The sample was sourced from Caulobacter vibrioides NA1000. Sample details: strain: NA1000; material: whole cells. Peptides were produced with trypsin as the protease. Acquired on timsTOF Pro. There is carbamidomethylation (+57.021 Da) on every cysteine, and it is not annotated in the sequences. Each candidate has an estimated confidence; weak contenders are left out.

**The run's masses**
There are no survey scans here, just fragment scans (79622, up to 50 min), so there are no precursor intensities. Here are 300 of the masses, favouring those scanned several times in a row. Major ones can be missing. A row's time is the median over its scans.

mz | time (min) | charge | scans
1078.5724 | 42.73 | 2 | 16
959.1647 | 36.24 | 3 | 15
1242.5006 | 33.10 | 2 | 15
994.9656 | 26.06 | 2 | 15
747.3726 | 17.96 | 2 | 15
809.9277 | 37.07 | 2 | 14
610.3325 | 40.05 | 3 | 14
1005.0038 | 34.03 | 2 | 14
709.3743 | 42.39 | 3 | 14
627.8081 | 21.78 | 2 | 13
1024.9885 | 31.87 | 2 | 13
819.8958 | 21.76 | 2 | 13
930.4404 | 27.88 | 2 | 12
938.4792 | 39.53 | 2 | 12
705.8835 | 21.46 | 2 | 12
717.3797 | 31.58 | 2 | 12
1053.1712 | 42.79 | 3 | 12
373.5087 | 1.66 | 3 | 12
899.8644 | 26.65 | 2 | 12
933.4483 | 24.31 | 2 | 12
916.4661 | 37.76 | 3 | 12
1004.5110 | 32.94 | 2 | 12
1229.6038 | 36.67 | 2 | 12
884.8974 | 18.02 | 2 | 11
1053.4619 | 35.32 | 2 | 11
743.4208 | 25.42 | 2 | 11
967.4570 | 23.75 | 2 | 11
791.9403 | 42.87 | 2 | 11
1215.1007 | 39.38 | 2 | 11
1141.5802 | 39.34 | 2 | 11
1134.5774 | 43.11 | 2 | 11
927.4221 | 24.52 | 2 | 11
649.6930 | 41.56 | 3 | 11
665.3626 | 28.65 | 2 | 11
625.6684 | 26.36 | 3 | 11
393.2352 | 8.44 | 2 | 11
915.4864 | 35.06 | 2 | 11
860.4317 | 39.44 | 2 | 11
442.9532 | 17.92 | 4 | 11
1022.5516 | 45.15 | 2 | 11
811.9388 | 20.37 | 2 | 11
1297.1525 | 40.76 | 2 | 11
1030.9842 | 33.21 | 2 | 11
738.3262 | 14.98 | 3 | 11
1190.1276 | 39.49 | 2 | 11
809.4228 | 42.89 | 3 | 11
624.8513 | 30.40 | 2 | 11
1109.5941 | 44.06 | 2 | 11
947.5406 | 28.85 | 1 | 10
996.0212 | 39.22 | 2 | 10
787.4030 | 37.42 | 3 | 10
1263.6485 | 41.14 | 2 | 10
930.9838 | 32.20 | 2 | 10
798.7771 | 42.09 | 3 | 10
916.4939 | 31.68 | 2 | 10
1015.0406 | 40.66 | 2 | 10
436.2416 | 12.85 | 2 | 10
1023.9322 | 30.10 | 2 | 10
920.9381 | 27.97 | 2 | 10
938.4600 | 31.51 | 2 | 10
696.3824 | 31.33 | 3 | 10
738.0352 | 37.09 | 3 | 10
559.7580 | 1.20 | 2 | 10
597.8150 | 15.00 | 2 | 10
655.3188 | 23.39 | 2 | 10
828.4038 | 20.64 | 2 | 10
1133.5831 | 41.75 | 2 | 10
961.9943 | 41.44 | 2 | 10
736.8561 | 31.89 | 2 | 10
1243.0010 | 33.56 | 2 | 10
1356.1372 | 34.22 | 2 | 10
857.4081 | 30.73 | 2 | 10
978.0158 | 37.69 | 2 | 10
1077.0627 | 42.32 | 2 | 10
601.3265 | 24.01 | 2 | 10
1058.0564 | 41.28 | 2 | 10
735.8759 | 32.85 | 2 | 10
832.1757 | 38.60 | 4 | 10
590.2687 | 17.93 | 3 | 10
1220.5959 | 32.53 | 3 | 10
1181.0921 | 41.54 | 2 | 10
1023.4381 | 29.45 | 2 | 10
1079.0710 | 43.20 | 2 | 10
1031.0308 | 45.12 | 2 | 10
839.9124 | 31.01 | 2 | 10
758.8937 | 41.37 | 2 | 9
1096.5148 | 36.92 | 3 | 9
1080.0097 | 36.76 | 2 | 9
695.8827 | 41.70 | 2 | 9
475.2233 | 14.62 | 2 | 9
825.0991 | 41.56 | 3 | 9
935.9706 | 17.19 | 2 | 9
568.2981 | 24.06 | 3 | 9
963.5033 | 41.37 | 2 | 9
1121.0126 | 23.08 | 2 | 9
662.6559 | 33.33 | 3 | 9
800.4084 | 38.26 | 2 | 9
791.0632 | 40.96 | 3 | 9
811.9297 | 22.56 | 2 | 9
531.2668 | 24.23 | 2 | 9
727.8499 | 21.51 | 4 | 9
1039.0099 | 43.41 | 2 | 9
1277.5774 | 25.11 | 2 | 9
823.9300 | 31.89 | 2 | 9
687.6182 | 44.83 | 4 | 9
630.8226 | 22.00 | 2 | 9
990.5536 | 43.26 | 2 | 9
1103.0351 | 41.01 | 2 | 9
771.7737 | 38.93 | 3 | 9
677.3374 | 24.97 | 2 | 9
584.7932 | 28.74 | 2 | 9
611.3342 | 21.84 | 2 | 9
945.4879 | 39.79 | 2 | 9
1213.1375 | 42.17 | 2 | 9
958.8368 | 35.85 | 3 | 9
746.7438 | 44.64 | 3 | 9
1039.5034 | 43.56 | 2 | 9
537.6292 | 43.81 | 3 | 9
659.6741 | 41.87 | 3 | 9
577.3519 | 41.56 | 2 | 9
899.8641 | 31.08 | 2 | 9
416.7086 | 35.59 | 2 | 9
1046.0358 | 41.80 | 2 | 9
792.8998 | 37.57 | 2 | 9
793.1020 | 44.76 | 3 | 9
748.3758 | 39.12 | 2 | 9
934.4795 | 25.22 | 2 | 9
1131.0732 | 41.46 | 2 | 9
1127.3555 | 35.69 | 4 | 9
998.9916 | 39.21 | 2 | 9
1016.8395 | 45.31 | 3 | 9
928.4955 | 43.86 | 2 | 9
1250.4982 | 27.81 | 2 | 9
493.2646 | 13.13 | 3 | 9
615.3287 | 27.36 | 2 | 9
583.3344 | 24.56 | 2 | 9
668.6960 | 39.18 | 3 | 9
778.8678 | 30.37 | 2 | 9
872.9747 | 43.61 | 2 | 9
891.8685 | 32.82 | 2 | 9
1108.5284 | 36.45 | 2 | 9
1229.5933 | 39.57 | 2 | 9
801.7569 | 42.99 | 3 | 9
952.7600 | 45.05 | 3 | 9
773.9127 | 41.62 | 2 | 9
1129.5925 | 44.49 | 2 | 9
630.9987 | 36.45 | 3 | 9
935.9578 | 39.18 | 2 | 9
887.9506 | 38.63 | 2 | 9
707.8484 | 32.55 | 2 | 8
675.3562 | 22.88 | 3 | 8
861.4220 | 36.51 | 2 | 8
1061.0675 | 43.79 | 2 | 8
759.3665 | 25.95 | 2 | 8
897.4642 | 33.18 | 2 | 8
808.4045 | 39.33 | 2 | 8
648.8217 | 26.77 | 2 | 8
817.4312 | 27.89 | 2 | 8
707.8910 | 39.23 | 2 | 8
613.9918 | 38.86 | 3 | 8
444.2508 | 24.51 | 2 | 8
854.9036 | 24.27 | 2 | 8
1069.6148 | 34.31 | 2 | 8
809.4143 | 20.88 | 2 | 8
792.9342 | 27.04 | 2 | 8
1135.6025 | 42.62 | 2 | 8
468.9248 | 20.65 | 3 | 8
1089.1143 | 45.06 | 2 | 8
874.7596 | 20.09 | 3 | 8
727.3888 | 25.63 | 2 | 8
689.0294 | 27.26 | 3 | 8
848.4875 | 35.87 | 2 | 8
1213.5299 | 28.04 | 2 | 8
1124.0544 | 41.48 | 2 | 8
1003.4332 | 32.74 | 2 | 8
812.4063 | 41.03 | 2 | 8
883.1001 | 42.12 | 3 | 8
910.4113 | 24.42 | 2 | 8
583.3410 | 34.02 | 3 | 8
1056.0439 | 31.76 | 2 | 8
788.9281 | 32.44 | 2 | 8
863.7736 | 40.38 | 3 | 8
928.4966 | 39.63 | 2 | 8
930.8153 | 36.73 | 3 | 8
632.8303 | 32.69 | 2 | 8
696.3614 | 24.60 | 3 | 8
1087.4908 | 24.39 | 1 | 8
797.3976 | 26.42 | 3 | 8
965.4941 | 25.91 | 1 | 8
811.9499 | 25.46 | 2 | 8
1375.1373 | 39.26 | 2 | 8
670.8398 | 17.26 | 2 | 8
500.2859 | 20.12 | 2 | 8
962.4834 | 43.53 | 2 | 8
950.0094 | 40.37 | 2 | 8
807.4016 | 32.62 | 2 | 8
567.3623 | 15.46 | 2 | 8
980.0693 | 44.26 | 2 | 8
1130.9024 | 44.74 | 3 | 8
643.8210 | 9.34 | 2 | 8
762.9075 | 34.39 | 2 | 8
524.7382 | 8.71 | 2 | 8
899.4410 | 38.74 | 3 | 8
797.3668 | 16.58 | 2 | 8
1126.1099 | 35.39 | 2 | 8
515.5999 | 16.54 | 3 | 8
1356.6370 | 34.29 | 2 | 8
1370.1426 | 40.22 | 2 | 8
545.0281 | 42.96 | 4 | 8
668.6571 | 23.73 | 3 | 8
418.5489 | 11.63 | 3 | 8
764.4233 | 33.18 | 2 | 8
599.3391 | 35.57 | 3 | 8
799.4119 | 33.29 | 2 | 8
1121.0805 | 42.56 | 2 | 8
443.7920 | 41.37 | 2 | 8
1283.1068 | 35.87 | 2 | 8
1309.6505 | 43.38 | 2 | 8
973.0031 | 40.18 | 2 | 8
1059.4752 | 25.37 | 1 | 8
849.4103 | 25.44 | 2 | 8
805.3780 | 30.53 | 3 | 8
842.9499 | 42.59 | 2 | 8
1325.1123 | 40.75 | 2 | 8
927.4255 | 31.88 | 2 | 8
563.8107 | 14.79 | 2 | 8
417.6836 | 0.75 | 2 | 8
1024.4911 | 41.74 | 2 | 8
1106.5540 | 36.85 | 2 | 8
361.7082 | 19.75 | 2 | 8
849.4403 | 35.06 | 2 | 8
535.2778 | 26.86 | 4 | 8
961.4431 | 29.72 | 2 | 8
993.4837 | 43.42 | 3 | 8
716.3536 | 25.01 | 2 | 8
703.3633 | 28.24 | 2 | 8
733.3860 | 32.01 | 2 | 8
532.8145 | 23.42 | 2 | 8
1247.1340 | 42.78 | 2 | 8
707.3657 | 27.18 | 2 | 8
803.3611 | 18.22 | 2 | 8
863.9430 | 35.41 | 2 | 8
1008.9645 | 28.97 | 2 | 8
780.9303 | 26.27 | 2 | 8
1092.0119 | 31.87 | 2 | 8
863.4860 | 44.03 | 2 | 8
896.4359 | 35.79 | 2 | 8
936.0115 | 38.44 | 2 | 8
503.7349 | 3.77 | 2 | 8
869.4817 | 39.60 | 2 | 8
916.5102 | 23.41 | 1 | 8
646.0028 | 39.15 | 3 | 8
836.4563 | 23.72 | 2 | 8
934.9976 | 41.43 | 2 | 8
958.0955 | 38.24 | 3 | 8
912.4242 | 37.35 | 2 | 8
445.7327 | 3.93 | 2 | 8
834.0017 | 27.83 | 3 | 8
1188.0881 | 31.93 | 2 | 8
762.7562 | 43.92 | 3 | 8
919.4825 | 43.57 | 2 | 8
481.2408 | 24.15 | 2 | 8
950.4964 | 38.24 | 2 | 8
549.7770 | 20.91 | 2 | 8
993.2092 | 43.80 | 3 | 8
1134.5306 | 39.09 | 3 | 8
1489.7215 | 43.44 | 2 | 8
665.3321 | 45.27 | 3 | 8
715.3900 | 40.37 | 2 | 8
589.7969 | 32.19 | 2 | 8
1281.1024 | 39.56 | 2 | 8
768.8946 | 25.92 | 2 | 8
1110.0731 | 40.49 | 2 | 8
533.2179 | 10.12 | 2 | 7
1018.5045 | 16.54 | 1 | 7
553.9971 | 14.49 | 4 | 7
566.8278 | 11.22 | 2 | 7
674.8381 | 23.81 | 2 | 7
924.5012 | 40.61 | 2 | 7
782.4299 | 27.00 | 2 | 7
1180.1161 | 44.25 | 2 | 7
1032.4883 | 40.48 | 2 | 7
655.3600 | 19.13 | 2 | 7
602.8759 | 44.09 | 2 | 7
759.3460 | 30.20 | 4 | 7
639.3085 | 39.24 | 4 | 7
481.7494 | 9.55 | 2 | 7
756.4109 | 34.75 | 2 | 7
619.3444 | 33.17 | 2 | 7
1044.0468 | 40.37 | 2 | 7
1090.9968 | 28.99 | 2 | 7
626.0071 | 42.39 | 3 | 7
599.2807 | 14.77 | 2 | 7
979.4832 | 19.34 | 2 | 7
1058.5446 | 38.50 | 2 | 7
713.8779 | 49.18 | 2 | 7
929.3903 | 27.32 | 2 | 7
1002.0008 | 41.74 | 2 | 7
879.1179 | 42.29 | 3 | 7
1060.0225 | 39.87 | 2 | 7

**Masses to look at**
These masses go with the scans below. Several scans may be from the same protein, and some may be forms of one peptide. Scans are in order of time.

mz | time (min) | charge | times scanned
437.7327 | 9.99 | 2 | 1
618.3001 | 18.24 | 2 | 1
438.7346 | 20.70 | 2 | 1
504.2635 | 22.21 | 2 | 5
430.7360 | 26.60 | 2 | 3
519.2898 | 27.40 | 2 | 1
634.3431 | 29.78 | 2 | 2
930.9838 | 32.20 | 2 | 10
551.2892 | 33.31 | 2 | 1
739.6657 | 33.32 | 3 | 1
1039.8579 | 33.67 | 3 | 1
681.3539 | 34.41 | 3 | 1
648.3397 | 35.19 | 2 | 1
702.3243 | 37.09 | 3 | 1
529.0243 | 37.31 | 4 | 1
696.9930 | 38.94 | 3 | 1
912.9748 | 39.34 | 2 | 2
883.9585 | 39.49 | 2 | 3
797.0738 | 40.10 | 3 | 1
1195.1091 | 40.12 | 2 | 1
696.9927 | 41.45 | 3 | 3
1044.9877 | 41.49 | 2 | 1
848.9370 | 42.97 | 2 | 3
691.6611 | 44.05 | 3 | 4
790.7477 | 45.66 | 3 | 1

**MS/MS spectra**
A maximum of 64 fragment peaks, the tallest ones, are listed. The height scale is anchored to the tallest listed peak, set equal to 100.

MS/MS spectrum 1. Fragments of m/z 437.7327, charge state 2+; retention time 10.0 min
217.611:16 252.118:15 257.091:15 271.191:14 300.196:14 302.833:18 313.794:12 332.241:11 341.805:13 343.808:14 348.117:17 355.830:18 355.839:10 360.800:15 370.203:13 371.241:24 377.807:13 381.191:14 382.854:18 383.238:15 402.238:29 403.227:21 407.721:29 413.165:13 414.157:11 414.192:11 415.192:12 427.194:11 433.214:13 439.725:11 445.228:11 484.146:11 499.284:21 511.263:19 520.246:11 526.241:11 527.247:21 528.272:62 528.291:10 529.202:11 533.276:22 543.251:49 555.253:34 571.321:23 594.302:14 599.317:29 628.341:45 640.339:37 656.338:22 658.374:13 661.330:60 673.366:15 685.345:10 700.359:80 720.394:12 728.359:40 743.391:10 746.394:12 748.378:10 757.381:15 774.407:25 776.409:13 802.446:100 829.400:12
Identified fragments: no assignments
ID: not identified

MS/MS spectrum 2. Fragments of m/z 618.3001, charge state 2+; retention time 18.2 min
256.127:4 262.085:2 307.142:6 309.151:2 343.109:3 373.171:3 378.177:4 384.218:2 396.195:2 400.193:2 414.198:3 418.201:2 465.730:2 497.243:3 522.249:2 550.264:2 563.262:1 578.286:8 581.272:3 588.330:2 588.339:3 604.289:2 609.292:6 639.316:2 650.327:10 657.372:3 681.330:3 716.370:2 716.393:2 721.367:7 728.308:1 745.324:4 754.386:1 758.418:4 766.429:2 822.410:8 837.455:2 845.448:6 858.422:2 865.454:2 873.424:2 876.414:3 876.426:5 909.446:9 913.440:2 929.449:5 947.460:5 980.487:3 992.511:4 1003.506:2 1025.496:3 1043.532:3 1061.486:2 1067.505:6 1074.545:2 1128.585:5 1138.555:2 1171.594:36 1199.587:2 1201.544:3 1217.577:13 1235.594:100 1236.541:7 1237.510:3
Identified fragments:
ion	m/z
y2 +CK	307.142
y3 +A	378.177
y8	992.511
b3 +QDR	400.193
b4 +P	497.243
b6 +TM(+15.99)	745.324
b6(2+)	373.171
b7 +I	858.422
b8 +A	929.449
y9-CH4SO	1043.532
b5-NH3	581.272
b6-CH4SO	681.330
b6-NH3	728.308
b8-CH4SO	865.454
parent-H2O(2+)	609.292
ID: QDRPTM(+15.99)IACK - 90%
From: Transketolase (CCNA_03735, A0A0H3CFS6)
Probably co-isolated: CEACQGDGVIK (2+, m/z 618.77): y6 588.330, y7 716.393, y8 876.426, y9 947.460

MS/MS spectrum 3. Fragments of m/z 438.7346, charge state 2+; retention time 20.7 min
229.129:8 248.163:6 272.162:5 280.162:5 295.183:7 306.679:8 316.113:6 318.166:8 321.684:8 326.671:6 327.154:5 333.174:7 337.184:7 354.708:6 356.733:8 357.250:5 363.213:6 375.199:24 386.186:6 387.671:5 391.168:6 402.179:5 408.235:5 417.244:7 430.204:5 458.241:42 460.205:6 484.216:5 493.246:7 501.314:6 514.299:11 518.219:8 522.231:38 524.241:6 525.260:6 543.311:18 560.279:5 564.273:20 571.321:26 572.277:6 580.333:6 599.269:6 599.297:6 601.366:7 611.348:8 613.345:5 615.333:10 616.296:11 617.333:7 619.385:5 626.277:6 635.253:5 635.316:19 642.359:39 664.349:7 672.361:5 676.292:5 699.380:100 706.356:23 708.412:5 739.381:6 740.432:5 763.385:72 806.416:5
Identified fragments:
ion	m/z
y3 +EAR	375.199
y4 +M(+15.99)	522.231
y5 +L	635.316
y5(2+)	318.166
y6 +A	706.356
y7 +G	763.385
y2-NH3	229.129
y5-CH4SO	571.321
y6-CH4SO	642.359
y7-CH4SO	699.380
ID: LGALM(+15.99)EAR - 99%
From: Transketolase (CCNA_03735, A0A0H3CFS6)

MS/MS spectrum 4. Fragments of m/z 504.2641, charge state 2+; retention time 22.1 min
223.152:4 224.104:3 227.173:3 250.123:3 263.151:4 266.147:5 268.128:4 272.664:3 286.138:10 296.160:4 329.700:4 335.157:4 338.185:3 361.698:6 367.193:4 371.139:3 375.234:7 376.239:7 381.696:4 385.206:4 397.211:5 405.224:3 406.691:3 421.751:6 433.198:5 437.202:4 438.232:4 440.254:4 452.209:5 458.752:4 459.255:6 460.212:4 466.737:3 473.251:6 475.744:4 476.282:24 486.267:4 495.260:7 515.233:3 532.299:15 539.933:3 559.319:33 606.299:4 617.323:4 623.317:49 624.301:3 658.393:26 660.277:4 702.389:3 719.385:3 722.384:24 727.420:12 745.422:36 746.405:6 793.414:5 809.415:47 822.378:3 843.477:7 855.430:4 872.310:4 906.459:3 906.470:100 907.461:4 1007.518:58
Identified fragments:
ion	m/z
y3 +LSR	375.234
y4 +T	476.282
y5 +M(+15.99)	623.317
y6 +V	722.384
y6(2+)	361.698
y7 +S	809.415
y8 +P	906.470
b3 +TPS	286.138
b4 +V	385.206
y4-NH3	459.255
y5-CH4SO	559.319
y7-CH4SO	745.422
b3-H2O	268.128
b4-H2O	367.193
parent-H2O(2+)	495.260
parent	1007.518
ID: TPSVM(+15.99)TLSR - 99%
From: Transketolase (CCNA_03735, A0A0H3CFS6)

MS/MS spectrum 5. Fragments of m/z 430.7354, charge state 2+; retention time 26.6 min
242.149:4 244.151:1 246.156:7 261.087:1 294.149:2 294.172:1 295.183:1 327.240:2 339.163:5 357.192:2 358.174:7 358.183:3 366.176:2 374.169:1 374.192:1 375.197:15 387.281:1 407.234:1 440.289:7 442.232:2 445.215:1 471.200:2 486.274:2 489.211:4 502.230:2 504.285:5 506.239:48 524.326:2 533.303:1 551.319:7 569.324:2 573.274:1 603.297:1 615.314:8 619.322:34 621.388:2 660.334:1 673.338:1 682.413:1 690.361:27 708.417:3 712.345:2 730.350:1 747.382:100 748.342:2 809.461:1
Relative to scan 3, this peptide measures about 16.00 Da lighter. Recurring here: that scan's y3. Moved by the same mass: scan 3's y4 to 506.239, y5 to 619.322, y6 to 690.361, y7 to 747.382.
Identified fragments:
ion	m/z
y2 +AR	246.156
y3 +E	375.197
y4 +M	506.239
y5 +L	619.322
y6 +A	690.361
y7 +G	747.382
y7(2+)	374.192
b3 +LGA	242.149
b5 +LM	486.274
b6 +E	615.314
y3-H2O	357.192
y3-NH3	358.174
y4-NH3	489.211
y6-NH3	673.338
y7-NH3	730.350
int ME	261.087
ID: LGALMEAR - 99%
From: Transketolase (CCNA_03735, A0A0H3CFS6)

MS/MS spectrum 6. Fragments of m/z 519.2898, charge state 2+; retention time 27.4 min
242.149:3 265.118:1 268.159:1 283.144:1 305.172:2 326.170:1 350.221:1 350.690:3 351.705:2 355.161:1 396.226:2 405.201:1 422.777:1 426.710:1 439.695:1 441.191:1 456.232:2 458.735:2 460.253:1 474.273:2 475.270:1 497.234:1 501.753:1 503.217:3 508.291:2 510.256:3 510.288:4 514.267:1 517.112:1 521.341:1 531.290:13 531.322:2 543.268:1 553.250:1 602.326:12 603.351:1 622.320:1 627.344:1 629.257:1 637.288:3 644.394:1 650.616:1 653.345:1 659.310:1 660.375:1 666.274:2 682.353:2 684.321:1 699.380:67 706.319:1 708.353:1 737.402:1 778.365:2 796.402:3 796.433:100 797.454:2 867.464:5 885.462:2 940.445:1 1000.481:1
Identified fragments:
ion	m/z
y5	531.290
y6 +A	602.326
y7 +P	699.380
y8 +P	796.433
y9 +A	867.464
b3 +GLA	242.149
y5-NH3	514.267
y7-NH3	682.353
parent-H2O(2+)	510.288
int PAGGL	396.226
ID: GLAPPAGGLER - 99%
From: Glutathione S-transferase (CCNA_03068, A0A0H3CAN7)

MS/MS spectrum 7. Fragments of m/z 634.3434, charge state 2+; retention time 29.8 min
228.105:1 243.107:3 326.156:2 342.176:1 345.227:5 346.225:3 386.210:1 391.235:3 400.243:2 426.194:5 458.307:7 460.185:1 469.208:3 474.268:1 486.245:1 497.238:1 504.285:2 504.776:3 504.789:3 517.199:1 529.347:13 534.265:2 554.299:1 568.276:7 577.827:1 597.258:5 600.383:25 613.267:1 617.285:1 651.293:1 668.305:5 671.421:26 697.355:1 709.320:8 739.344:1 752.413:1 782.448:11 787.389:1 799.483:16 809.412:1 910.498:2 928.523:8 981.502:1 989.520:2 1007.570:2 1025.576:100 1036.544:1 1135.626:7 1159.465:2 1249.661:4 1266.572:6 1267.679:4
Identified fragments: no assignments
ID: unidentified

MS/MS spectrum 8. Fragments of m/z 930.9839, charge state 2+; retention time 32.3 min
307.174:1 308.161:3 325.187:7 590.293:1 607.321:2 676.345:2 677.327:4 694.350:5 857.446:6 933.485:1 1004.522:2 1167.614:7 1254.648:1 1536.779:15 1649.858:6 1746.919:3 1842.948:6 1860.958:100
Identified fragments:
ion	m/z
y8	857.446
y12	1167.614
y13 +S	1254.648
y16 +PNA	1536.779
y17 +L	1649.858
y18 +P	1746.919
b3 +NPL	325.187
b6 +PNA	607.321
b7 +S	694.350
b11	1004.522
b3-H2O	307.174
b3-NH3	308.161
b6-NH3	590.293
b7-H2O	676.345
b7-NH3	677.327
parent	1860.958
ID: NPLPNASPGGVPNTEAIGR - 90%
From: NADH-quinone oxidoreductase subunit J (nuoJ, A0A0H3C9B2)

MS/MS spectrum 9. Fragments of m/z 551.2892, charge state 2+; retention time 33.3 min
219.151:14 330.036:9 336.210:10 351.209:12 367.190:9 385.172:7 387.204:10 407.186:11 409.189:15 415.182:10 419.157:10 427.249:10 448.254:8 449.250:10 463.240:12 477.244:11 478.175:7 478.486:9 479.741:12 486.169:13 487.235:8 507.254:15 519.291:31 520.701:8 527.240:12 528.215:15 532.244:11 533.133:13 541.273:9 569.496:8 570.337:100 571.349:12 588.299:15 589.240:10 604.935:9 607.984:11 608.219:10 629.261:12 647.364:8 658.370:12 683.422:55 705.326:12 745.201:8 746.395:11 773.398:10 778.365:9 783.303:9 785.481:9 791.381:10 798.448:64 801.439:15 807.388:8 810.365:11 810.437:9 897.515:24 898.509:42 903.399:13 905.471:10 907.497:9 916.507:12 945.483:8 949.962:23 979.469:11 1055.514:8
Identified fragments:
ion	m/z
y5	570.337
y6 +L	683.422
y7 +D	798.448
y8 +V	897.515
b4	419.157
b5 +L	532.244
parent-CH4SO(2+)	519.291
ID: GM(+15.99)VDLPQLGR - 90%
From: UDP-3-O-acylglucosamine N-acyltransferase (lpxD, B8GWR3)

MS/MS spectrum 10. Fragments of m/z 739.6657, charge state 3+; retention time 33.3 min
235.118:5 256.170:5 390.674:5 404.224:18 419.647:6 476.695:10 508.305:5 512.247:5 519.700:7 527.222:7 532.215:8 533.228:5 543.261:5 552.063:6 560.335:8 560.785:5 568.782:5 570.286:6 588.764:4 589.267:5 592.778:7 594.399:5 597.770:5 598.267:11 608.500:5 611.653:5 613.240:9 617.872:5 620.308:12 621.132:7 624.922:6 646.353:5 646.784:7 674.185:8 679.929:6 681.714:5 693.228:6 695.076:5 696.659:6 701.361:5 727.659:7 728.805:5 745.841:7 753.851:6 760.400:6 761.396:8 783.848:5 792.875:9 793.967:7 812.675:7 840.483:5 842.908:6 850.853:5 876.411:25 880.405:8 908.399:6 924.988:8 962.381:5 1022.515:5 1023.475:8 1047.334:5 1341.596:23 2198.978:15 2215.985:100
Identified fragments:
ion	m/z
y4	404.224
y6 +EI	646.353
y8 +DN(+0.98)	876.411
y9 +F	1023.475
y9(2+)	512.247
y10(2+) +L	568.782
y19(3+)	696.659
b11(2+)	597.770
b12 +F	1341.596
b13(2+) +D	728.805
b15(2+) +N(+0.98)E	850.853
b9-H2O	962.381
b10-H2O(2+)	532.215
b11-H2O(2+)	588.764
b11-H2O(2+) 13C	589.267
ID: EGDPHSHGYTLFDN(+0.98)EIAASR - 85%
From: Transketolase (CCNA_03735, A0A0H3CFS6)

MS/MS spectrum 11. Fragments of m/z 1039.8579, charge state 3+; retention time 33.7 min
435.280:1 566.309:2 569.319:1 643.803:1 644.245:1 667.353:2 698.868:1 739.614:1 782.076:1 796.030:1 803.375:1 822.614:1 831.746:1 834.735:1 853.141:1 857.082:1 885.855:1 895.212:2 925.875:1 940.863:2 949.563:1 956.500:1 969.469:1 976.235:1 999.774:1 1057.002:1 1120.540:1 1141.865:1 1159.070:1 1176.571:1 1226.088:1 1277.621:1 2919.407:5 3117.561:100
Identified fragments:
ion	m/z
y23(2+)	1226.088
y27	2919.407
b5	566.309
b6 +T	667.353
b11	1176.571
ID: VVHVMTHDSIGLGEDGPTHQPVEHVASLR - 60%
From: Transketolase (CCNA_03735, A0A0H3CFS6), if the peptide is right

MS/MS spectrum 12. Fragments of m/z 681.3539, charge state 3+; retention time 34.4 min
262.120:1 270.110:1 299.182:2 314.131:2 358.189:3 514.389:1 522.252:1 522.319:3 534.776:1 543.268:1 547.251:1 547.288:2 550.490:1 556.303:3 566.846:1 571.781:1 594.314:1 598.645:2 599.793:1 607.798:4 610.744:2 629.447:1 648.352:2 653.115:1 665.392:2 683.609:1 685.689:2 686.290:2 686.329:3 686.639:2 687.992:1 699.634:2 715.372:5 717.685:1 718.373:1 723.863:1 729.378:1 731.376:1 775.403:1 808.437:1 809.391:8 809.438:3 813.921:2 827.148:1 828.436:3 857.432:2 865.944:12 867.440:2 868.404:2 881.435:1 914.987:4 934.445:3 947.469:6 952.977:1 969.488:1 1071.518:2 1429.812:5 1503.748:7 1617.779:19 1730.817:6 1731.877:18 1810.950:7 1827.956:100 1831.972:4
Identified fragments:
ion	m/z
y12	1429.812
y14(2+) +GE	808.437
y15(2+) +D	865.944
y16 +P	1827.956
y15-NH3(2+)	857.432
y16-NH3	1810.950
int PDG	270.110
ID: DVPDGETWTGFPARPLKR - 60%
From: UDP-3-O-acylglucosamine N-acyltransferase (lpxD, B8GWR3), if the peptide is right

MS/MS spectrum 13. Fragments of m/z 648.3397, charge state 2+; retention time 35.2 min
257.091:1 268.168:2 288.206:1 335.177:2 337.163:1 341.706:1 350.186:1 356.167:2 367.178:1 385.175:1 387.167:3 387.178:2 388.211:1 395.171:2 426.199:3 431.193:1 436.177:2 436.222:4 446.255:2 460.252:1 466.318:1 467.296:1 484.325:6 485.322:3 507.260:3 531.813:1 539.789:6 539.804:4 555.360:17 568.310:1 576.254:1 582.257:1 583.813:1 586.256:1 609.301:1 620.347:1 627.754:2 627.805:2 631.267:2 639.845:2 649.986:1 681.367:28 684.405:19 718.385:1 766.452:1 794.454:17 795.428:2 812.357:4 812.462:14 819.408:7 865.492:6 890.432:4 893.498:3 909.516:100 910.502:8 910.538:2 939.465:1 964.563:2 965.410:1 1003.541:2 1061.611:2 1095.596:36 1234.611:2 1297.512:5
Identified fragments:
ion	m/z
y2 +LR	288.206
y4 +PV	484.325
y5 +A	555.360
y6 +E	684.405
y7 +Q	812.462
y8 +P	909.516
y9 +W	1095.596
b3 +AEW	387.167
b7	812.357
y4-NH3	467.296
y7-H2O	794.454
y8-H2O(2+)	446.255
y9-NH3(2+)	539.789
int APV	268.168
int PQEA	426.199
ID: AEWPQEAPVLR - 99%
From: Acyl-CoA hydrolase (CCNA_00190, A0A0H3C666)

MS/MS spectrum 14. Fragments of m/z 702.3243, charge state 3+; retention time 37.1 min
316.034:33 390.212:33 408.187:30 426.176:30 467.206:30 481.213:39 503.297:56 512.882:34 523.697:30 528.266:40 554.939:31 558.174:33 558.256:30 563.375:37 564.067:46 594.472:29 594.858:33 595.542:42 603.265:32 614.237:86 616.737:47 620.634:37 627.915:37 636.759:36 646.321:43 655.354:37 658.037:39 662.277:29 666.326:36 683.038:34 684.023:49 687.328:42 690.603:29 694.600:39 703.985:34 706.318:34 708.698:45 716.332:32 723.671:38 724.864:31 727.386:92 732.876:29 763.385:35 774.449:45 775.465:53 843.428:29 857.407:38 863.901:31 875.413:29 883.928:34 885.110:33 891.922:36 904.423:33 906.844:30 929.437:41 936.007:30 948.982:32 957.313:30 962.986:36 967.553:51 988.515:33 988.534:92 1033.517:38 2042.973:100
Identified fragments:
ion	m/z
y3 +WGK	390.212
y4 +L	503.297
y7 +ATV	774.449
y9 +DV	988.534
b5	467.206
b6 +M(+15.99)	614.237
b10(2+)	523.697
b12(2+) +AD	616.737
ID: SGHQGM(+15.99)PMGM(+15.99)ADVATVLWGK - 50% / SGHQGM(+15.99)PM(+15.99)GMADVATVLWGK - 35%
Too few site-determining ions to place the modification firmly.
From: Transketolase (CCNA_03735, A0A0H3CFS6)

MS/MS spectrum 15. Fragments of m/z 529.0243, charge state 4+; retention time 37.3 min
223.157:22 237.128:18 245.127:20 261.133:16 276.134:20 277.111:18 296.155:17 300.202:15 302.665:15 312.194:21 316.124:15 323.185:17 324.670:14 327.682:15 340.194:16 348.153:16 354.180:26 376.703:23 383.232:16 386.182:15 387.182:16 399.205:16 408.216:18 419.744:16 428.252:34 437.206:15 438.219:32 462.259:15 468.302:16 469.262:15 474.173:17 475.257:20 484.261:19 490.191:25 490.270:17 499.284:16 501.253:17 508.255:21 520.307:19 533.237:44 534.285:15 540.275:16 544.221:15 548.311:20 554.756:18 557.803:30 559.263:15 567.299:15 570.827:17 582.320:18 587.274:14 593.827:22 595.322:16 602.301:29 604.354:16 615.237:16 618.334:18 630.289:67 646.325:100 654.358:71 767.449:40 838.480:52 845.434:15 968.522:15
Identified fragments:
ion	m/z
y4	468.302
y6 +DA	654.358
y6(2+)	327.682
y7 +L	767.449
y8 +A	838.480
y8(2+)	419.744
y9(2+) +E	484.261
y10(2+) +F	557.803
b5	533.237
b6 +L	646.325
y9-H2O(2+)	475.257
b4-H2O	386.182
a6	618.334
int PANA	354.180
int KGEL	428.252
int PANAFE	630.289
ID: AM(+15.99)KGELPANAFEALDAHIAK - 90%
From: Transketolase (CCNA_03735, A0A0H3CFS6)

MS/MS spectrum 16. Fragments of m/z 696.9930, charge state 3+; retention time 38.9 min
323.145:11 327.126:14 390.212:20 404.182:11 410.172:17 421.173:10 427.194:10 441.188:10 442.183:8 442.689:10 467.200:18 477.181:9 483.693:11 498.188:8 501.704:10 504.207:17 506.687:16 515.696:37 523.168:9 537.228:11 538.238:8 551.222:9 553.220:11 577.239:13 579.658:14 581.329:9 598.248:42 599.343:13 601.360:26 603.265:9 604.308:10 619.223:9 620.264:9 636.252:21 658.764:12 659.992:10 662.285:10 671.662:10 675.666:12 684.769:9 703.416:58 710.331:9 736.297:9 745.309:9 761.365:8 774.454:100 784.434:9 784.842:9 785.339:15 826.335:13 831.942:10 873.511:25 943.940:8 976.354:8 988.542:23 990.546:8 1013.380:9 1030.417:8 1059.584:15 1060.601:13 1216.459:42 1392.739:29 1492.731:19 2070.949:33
Identified fragments:
ion	m/z
y3 +WGK	390.212
y6 +TVL	703.416
y7 +A	774.454
y8 +V	873.511
y9 +D	988.542
y10 +A	1059.584
b4	410.172
b5 +G	467.200
b6 +M	598.248
b8 +PM	826.335
b9(2+) +G	442.183
b10(2+) +M(+15.99)	515.696
b11(2+) +A	551.222
b12 +D	1216.459
b10-NH3	1013.380
b10-H2O(2+)	506.687
b14-H2O(2+)	684.769
b16-H2O(2+)	784.842
b16-NH3(2+)	785.339
parent-CH4SO(3+)	675.666
int GHQ	323.145
int PMGM(+15.99)AD	619.223
ID: SGHQGMPMGM(+15.99)ADVATVLWGK - 98%
From: Transketolase (CCNA_03735, A0A0H3CFS6)

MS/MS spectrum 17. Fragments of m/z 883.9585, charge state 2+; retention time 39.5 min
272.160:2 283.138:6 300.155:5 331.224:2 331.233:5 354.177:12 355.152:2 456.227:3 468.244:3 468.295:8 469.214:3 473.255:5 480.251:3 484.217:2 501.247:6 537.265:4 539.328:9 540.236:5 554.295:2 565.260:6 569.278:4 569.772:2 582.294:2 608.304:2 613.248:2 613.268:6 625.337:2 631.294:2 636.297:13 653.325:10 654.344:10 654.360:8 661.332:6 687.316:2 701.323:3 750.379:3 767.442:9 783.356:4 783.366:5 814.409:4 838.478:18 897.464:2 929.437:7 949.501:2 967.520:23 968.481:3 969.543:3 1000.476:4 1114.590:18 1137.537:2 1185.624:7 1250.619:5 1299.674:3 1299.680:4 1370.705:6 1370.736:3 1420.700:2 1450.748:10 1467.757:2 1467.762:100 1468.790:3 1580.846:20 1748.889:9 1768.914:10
Against scan 15, this peptide measures about 346.17 Da lighter. The peaks in common include that scan's y4, y6, y7 and y8. Shifted by that mass: scan 15's b6 to 300.155 (b3 here).
Identified fragments:
ion	m/z
y3 +IAK	331.233
y4 +H	468.295
y5 +A	539.328
y6 +D	654.360
y7 +L	767.442
y8 +A	838.478
y9 +E	967.520
y10 +F	1114.590
y11 +A	1185.624
y12 +N	1299.674
y13 +A	1370.705
y14 +P	1467.757
y15 +L	1580.846
b3 +GEL	300.155
b5 +PA	468.244
b6 +N	582.294
b7 +A	653.325
b9 +FE	929.437
b10 +A	1000.476
y9-H2O	949.501
y14-NH3	1450.748
b6-NH3	565.260
b7-NH3	636.297
b8-NH3	783.366
a3	272.160
a6	554.295
int PAN	283.138
int PANA	354.177
int PANAF	501.247
ID: GELPANAFEALDAHIAK - 99%
From: Transketolase (CCNA_03735, A0A0H3CFS6)

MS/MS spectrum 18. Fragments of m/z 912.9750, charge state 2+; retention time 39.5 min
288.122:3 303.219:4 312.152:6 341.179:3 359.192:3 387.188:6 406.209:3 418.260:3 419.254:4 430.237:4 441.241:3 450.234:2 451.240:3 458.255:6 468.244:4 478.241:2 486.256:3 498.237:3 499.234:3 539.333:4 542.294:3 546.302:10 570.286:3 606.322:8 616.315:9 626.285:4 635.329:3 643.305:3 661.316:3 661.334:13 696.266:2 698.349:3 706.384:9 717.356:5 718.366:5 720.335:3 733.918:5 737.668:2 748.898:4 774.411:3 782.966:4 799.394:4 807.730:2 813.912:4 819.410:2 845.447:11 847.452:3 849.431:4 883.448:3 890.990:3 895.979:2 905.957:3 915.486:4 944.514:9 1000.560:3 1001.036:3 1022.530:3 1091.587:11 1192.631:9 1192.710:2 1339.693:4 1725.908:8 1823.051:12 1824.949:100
Identified fragments:
ion	m/z
y2 +RK	303.219
y4 +EN	546.302
y5 +D	661.334
y6 +I	774.411
y7 +A	845.447
y8 +V	944.514
y9 +F	1091.587
y10 +T	1192.631
y11 +F	1339.693
y15	1725.908
b4	387.188
b5 +V	486.256
y5-H2O	643.305
b3-H2O	312.152
b5-H2O	468.244
a4	359.192
parent	1824.949
int TEG	288.122
ID: VTEGVFTFVAIDENRK - 99%
From: Acyl-CoA hydrolase (CCNA_00190, A0A0H3C666)

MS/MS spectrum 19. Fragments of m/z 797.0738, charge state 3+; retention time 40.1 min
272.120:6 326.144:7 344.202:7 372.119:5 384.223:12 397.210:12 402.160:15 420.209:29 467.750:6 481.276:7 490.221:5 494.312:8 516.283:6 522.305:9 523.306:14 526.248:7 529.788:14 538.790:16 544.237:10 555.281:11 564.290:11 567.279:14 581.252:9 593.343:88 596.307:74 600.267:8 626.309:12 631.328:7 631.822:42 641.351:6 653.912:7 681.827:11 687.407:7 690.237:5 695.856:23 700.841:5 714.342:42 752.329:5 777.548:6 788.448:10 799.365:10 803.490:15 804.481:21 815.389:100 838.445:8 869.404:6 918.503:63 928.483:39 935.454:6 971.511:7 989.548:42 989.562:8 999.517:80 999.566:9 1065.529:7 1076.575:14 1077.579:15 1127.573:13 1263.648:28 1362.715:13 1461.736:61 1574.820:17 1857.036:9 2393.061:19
Identified fragments:
ion	m/z
y4	420.209
y5 +F	567.279
y6 +F	714.342
y7 +T	815.389
y8 +I	928.483
y9 +A	999.517
y10 +Q	1127.573
y10(2+)	564.290
y13(2+) +SDA	700.841
b5	522.305
b6 +A	593.343
b8 +PL	803.490
b9 +D	918.503
b10 +A	989.548
b11 +S	1076.575
b11(2+)	538.790
b12(2+) +D	596.307
b13(2+) +A	631.822
b14(2+) +Q	695.856
b15 +A	1461.736
b16 +I	1574.820
b17(2+) +T	838.445
y10-H2O(2+)	555.281
b11-H2O(2+)	529.788
a5	494.312
int AQAI	384.223
int APLD	397.210
int SDAQ	402.160
b11 13C	1077.579
ID: VITHAAPLDASDAQAITFFSDAK - 99%
From: UDP-3-O-acylglucosamine N-acyltransferase (lpxD, B8GWR3)

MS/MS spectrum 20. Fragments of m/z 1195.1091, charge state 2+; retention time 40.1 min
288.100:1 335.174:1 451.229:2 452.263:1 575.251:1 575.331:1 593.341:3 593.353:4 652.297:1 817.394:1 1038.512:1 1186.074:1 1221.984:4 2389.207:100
Identified fragments:
ion	m/z
y20(2+)	1038.512
b6	593.341
b6-H2O	575.331
parent	2389.207
ID: VITHAAPLDASDAQAITFFSDAK - 60%
From: UDP-3-O-acylglucosamine N-acyltransferase (lpxD, B8GWR3), if the peptide is right

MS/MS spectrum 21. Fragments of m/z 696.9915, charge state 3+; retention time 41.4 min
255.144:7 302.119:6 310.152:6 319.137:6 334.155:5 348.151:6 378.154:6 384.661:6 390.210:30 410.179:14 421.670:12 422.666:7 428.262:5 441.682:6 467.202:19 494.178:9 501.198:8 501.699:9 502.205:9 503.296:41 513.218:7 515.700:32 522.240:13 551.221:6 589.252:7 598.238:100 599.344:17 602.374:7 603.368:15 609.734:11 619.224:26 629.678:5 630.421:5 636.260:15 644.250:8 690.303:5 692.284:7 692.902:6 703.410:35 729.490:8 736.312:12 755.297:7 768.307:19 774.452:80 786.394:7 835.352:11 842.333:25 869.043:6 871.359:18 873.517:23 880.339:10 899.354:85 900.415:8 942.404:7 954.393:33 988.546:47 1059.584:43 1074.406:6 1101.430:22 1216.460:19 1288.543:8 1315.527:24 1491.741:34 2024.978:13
The same precursor as scan 16, but 2 min later. A modification may sit on another residue here, which would move the fragments between the two sites. The peaks in common include scan 16's b11(2+), b12, y3, y6, y7, y8, y9 and y10.
Identified fragments:
ion	m/z
y3 +WGK	390.210
y4 +L	503.296
y5 +V	602.374
y6 +T	703.410
y7 +A	774.452
y8 +V	873.517
y9 +D	988.546
y10 +A	1059.584
y14	1491.741
b4	410.179
b5 +G	467.202
b6 +M	598.238
b7(2+) +P	348.151
b8 +M(+15.99)	842.333
b8(2+)	421.670
b9 +G	899.354
b10(2+) +M	515.700
b11 +A	1101.430
b11(2+)	551.221
b12 +D	1216.460
b13 +V	1315.527
y8-H2O(2+)	428.262
b9-CH4SO	835.352
a9	871.359
int PM(+15.99)G	302.119
int PM(+15.99)GMAD	619.224
ID: SGHQGMPM(+15.99)GMADVATVLWGK - 99%
From: Transketolase (CCNA_03735, A0A0H3CFS6)

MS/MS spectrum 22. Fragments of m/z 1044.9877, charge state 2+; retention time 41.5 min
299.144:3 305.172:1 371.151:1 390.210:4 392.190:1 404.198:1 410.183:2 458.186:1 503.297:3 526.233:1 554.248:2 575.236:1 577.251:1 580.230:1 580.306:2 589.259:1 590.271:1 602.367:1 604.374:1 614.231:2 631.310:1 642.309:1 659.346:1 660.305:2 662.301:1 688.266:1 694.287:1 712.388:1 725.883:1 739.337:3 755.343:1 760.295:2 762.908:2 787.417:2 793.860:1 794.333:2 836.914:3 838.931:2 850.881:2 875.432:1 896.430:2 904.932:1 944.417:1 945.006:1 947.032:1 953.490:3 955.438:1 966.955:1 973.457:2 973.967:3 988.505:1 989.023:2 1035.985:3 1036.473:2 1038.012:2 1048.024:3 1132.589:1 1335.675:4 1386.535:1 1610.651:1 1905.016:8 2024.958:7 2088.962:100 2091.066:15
Identified fragments:
ion	m/z
y3 +WGK	390.210
y4 +L	503.297
y5 +V	602.367
b4	410.183
b6 +GM(+15.99)	614.231
b14	1386.535
parent-H2O(2+)	1035.985
parent-NH3(2+)	1036.473
parent	2088.962
ID: SGHQGM(+15.99)PMGMADVATVLWGK - 40% / SGHQGMPM(+15.99)GMADVATVLWGK - 25% / SGHQGMPMGM(+15.99)ADVATVLWGK - 25%
Too few site-determining ions to place the modification firmly.
From: Transketolase (CCNA_03735, A0A0H3CFS6)

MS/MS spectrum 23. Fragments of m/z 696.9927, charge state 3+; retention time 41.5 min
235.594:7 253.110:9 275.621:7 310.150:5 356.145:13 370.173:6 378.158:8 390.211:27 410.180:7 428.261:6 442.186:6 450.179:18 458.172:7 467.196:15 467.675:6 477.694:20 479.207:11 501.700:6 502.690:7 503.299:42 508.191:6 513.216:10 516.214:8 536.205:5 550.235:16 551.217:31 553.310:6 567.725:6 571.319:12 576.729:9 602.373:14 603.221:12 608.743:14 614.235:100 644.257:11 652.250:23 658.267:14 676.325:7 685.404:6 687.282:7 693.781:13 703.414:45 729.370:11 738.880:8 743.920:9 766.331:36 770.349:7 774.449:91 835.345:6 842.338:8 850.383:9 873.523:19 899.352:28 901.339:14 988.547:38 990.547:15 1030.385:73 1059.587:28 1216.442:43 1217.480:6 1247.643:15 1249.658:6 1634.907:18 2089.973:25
The same precursor as scan 16, but 3 min later. A modification may sit on another residue here, which would move the fragments between the two sites. Shared peaks include that scan's b11(2+), b12, y3, y6, y7, y8, y9 and y10.
Identified fragments:
ion	m/z
y3 +WGK	390.211
y4 +L	503.299
y5 +V	602.373
y6 +T	703.414
y7 +A	774.449
y8 +V	873.523
y9 +D	988.547
y10 +A	1059.587
y12 +GM	1247.643
b4	410.180
b5 +G	467.196
b6 +M(+15.99)	614.235
b7(2+) +P	356.145
b8 +M	842.338
b9 +G	899.352
b9(2+)	450.179
b10 +M	1030.385
b11(2+) +A	551.217
b12 +D	1216.442
b13(2+) +V	658.267
b14(2+) +A	693.781
b17(2+) +TVL	850.383
y6-H2O	685.404
y8-H2O(2+)	428.261
y14-H2O(2+)	729.370
b6-CH4SO	550.235
ID: SGHQGM(+15.99)PMGMADVATVLWGK - 99%
From: Transketolase (CCNA_03735, A0A0H3CFS6)

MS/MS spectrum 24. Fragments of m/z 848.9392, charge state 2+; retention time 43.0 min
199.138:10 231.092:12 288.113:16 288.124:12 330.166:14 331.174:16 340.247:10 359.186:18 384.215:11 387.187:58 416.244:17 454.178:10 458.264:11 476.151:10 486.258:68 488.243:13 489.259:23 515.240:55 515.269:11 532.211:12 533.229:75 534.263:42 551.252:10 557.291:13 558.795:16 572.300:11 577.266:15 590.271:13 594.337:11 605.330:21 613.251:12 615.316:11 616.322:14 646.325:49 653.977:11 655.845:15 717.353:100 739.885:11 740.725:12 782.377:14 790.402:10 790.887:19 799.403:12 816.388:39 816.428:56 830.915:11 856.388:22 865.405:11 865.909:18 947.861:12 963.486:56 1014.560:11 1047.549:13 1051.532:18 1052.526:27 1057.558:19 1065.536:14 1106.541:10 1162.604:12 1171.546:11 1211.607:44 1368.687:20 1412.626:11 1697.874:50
Relative to scan 18, the neutral mass is about 128.07 Da lighter. The peaks in common include that scan's b4 and b5. Shifted by that mass: that scan's y6 to 646.325 (y5 here), y8 to 816.428 (y7 here), y11 to 1211.607 (y10 here).
Identified fragments:
ion	m/z
y4	533.229
y5 +I	646.325
y6 +A	717.353
y7 +V	816.428
y8 +F	963.486
y10 +FT	1211.607
y11(2+) +V	655.845
y14(2+) +TEG	799.403
b3 +VTE	330.166
b4 +G	387.187
b5 +V	486.258
b10	1051.532
y14-H2O(2+)	790.402
y14-NH3(2+)	790.887
b6-H2O	615.316
a5	458.264
ID: VTEGVFTFVAIDENR - 90%
From: Acyl-CoA hydrolase (CCNA_00190, A0A0H3C666)

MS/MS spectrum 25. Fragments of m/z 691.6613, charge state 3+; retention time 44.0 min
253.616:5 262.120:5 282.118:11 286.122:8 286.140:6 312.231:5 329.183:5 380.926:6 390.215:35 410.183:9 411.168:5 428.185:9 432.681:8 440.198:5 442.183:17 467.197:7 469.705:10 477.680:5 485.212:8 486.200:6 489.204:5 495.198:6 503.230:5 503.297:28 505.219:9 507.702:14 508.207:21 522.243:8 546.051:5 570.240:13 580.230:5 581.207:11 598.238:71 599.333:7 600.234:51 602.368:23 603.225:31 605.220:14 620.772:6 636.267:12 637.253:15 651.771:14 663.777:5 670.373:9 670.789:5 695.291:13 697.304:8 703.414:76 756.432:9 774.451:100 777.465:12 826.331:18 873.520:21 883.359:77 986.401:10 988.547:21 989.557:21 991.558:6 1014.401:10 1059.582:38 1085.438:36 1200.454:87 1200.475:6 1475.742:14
Relative to scan 21, this peptide measures about 15.99 Da lighter. Recurring here: that scan's y3, y4, y5, y6, y7, y8, y9 and y10. Shifted by that mass, divided by the ion's charge: scan 21's b8 to 826.331, b9 to 883.359, b10(2+) to 507.702, b11 to 1085.438, b12 to 1200.454.
Identified fragments:
ion	m/z
y3 +WGK	390.215
y4 +L	503.297
y5 +V	602.368
y6 +T	703.414
y7 +A	774.451
y8 +V	873.520
y9 +D	988.547
y10 +A	1059.582
y14	1475.742
b3 +SGH	282.118
b4 +Q	410.183
b5 +G	467.197
b6 +M	598.238
b7 +P	695.291
b8 +M	826.331
b9 +G	883.359
b9(2+)	442.183
b10 +M	1014.401
b10(2+)	507.702
b11 +A	1085.438
b12 +D	1200.454
y7-H2O	756.432
b6-H2O	580.230
b6-NH3	581.207
a10	986.401
int GMP	286.122
int ADV	286.140
int PMGMAD	603.225
y9 13C	989.557
ID: SGHQGMPMGMADVATVLWGK - 99%
From: Transketolase (CCNA_03735, A0A0H3CFS6)

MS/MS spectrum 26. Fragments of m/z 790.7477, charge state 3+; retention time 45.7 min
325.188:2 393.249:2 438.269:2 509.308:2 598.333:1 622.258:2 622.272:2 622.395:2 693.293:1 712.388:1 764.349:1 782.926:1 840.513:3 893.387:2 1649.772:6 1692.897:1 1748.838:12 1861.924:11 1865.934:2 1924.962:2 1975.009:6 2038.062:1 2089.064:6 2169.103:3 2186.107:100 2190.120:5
Identified fragments:
ion	m/z
y4	622.272
y5 +A	693.293
y6 +A	764.349
y7 +E	893.387
y14	1649.772
y15 +V	1748.838
y16 +L	1861.924
y17 +L	1975.009
y18 +N	2089.064
y19 +P	2186.107
b5	509.308
b6 +L	622.395
b19	2038.062
y19-NH3	2169.103
int IPN	325.188
int IPNL	438.269
ID: AIPNLLVFRPADAVEAAECWK - 99%
From: Transketolase (CCNA_03735, A0A0H3CFS6)

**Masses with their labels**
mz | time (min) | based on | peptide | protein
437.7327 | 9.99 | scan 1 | not assigned | -
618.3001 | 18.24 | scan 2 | QDRPTM(+15.99)IACK | Transketolase (A0A0H3CFS6)
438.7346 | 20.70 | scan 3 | LGALM(+15.99)EAR | Transketolase (A0A0H3CFS6)
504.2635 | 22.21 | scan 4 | TPSVM(+15.99)TLSR | Transketolase (A0A0H3CFS6)
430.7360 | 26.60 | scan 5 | LGALMEAR | Transketolase (A0A0H3CFS6)
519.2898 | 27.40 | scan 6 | GLAPPAGGLER | Glutathione S-transferase (A0A0H3CAN7)
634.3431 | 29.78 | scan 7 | not assigned | -
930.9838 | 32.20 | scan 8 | NPLPNASPGGVPNTEAIGR | nuoJ
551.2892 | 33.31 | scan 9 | GM(+15.99)VDLPQLGR | lpxD
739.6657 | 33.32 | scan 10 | EGDPHSHGYTLFDN(+0.98)EIAASR | Transketolase (A0A0H3CFS6)
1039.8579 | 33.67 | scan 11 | VVHVMTHDSIGLGEDGPTHQPVEHVASLR (uncertain) | Transketolase (A0A0H3CFS6), if the peptide is right
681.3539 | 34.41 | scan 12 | DVPDGETWTGFPARPLKR (uncertain) | lpxD, if the peptide is right
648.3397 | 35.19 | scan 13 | AEWPQEAPVLR | Acyl-CoA hydrolase (A0A0H3C666)
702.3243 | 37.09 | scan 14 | SGHQGM(+15.99)PMGM(+15.99)ADVATVLWGK (site uncertain) | Transketolase (A0A0H3CFS6)
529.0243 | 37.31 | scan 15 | AM(+15.99)KGELPANAFEALDAHIAK | Transketolase (A0A0H3CFS6)
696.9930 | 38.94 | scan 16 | SGHQGMPMGM(+15.99)ADVATVLWGK | Transketolase (A0A0H3CFS6)
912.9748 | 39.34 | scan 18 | VTEGVFTFVAIDENRK | Acyl-CoA hydrolase (A0A0H3C666)
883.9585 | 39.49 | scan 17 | GELPANAFEALDAHIAK | Transketolase (A0A0H3CFS6)
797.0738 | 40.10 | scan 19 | VITHAAPLDASDAQAITFFSDAK | lpxD
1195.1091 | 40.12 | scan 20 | VITHAAPLDASDAQAITFFSDAK (uncertain) | lpxD, if the peptide is right
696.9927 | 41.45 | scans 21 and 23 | SGHQGMPM(+15.99)GMADVATVLWGK | Transketolase (A0A0H3CFS6)
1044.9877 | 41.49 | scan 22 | SGHQGM(+15.99)PMGMADVATVLWGK (site uncertain) | Transketolase (A0A0H3CFS6)
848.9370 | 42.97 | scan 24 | VTEGVFTFVAIDENR | Acyl-CoA hydrolase (A0A0H3C666)
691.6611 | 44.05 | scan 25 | SGHQGMPMGMADVATVLWGK | Transketolase (A0A0H3CFS6)
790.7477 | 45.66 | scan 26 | AIPNLLVFRPADAVEAAECWK | Transketolase (A0A0H3CFS6)

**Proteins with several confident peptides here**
- Scans 2, 3, 4, 5, 10, 14, 15, 16, 17, 21, 22, 23, 25 and 26: 8 peptides of Transketolase (CCNA_03735, A0A0H3CFS6). These scans cover residues 25-44, 232-241, 252-271, 321-340, 441-448, 478-498 and 506-514 of its 653 residues. Scan 11 may belong here too.
- Scans 9 and 19: 2 peptides of UDP-3-O-acylglucosamine N-acyltransferase (lpxD, B8GWR3). These scans cover residues 35-57 and 200-209 of its 339 residues. Scans 12 and 20 may belong here too.
- Scans 13, 18 and 24: 3 peptides of Acyl-CoA hydrolase (CCNA_00190, A0A0H3C666). These scans cover residues 22-32 and 124-139 of its 144 residues.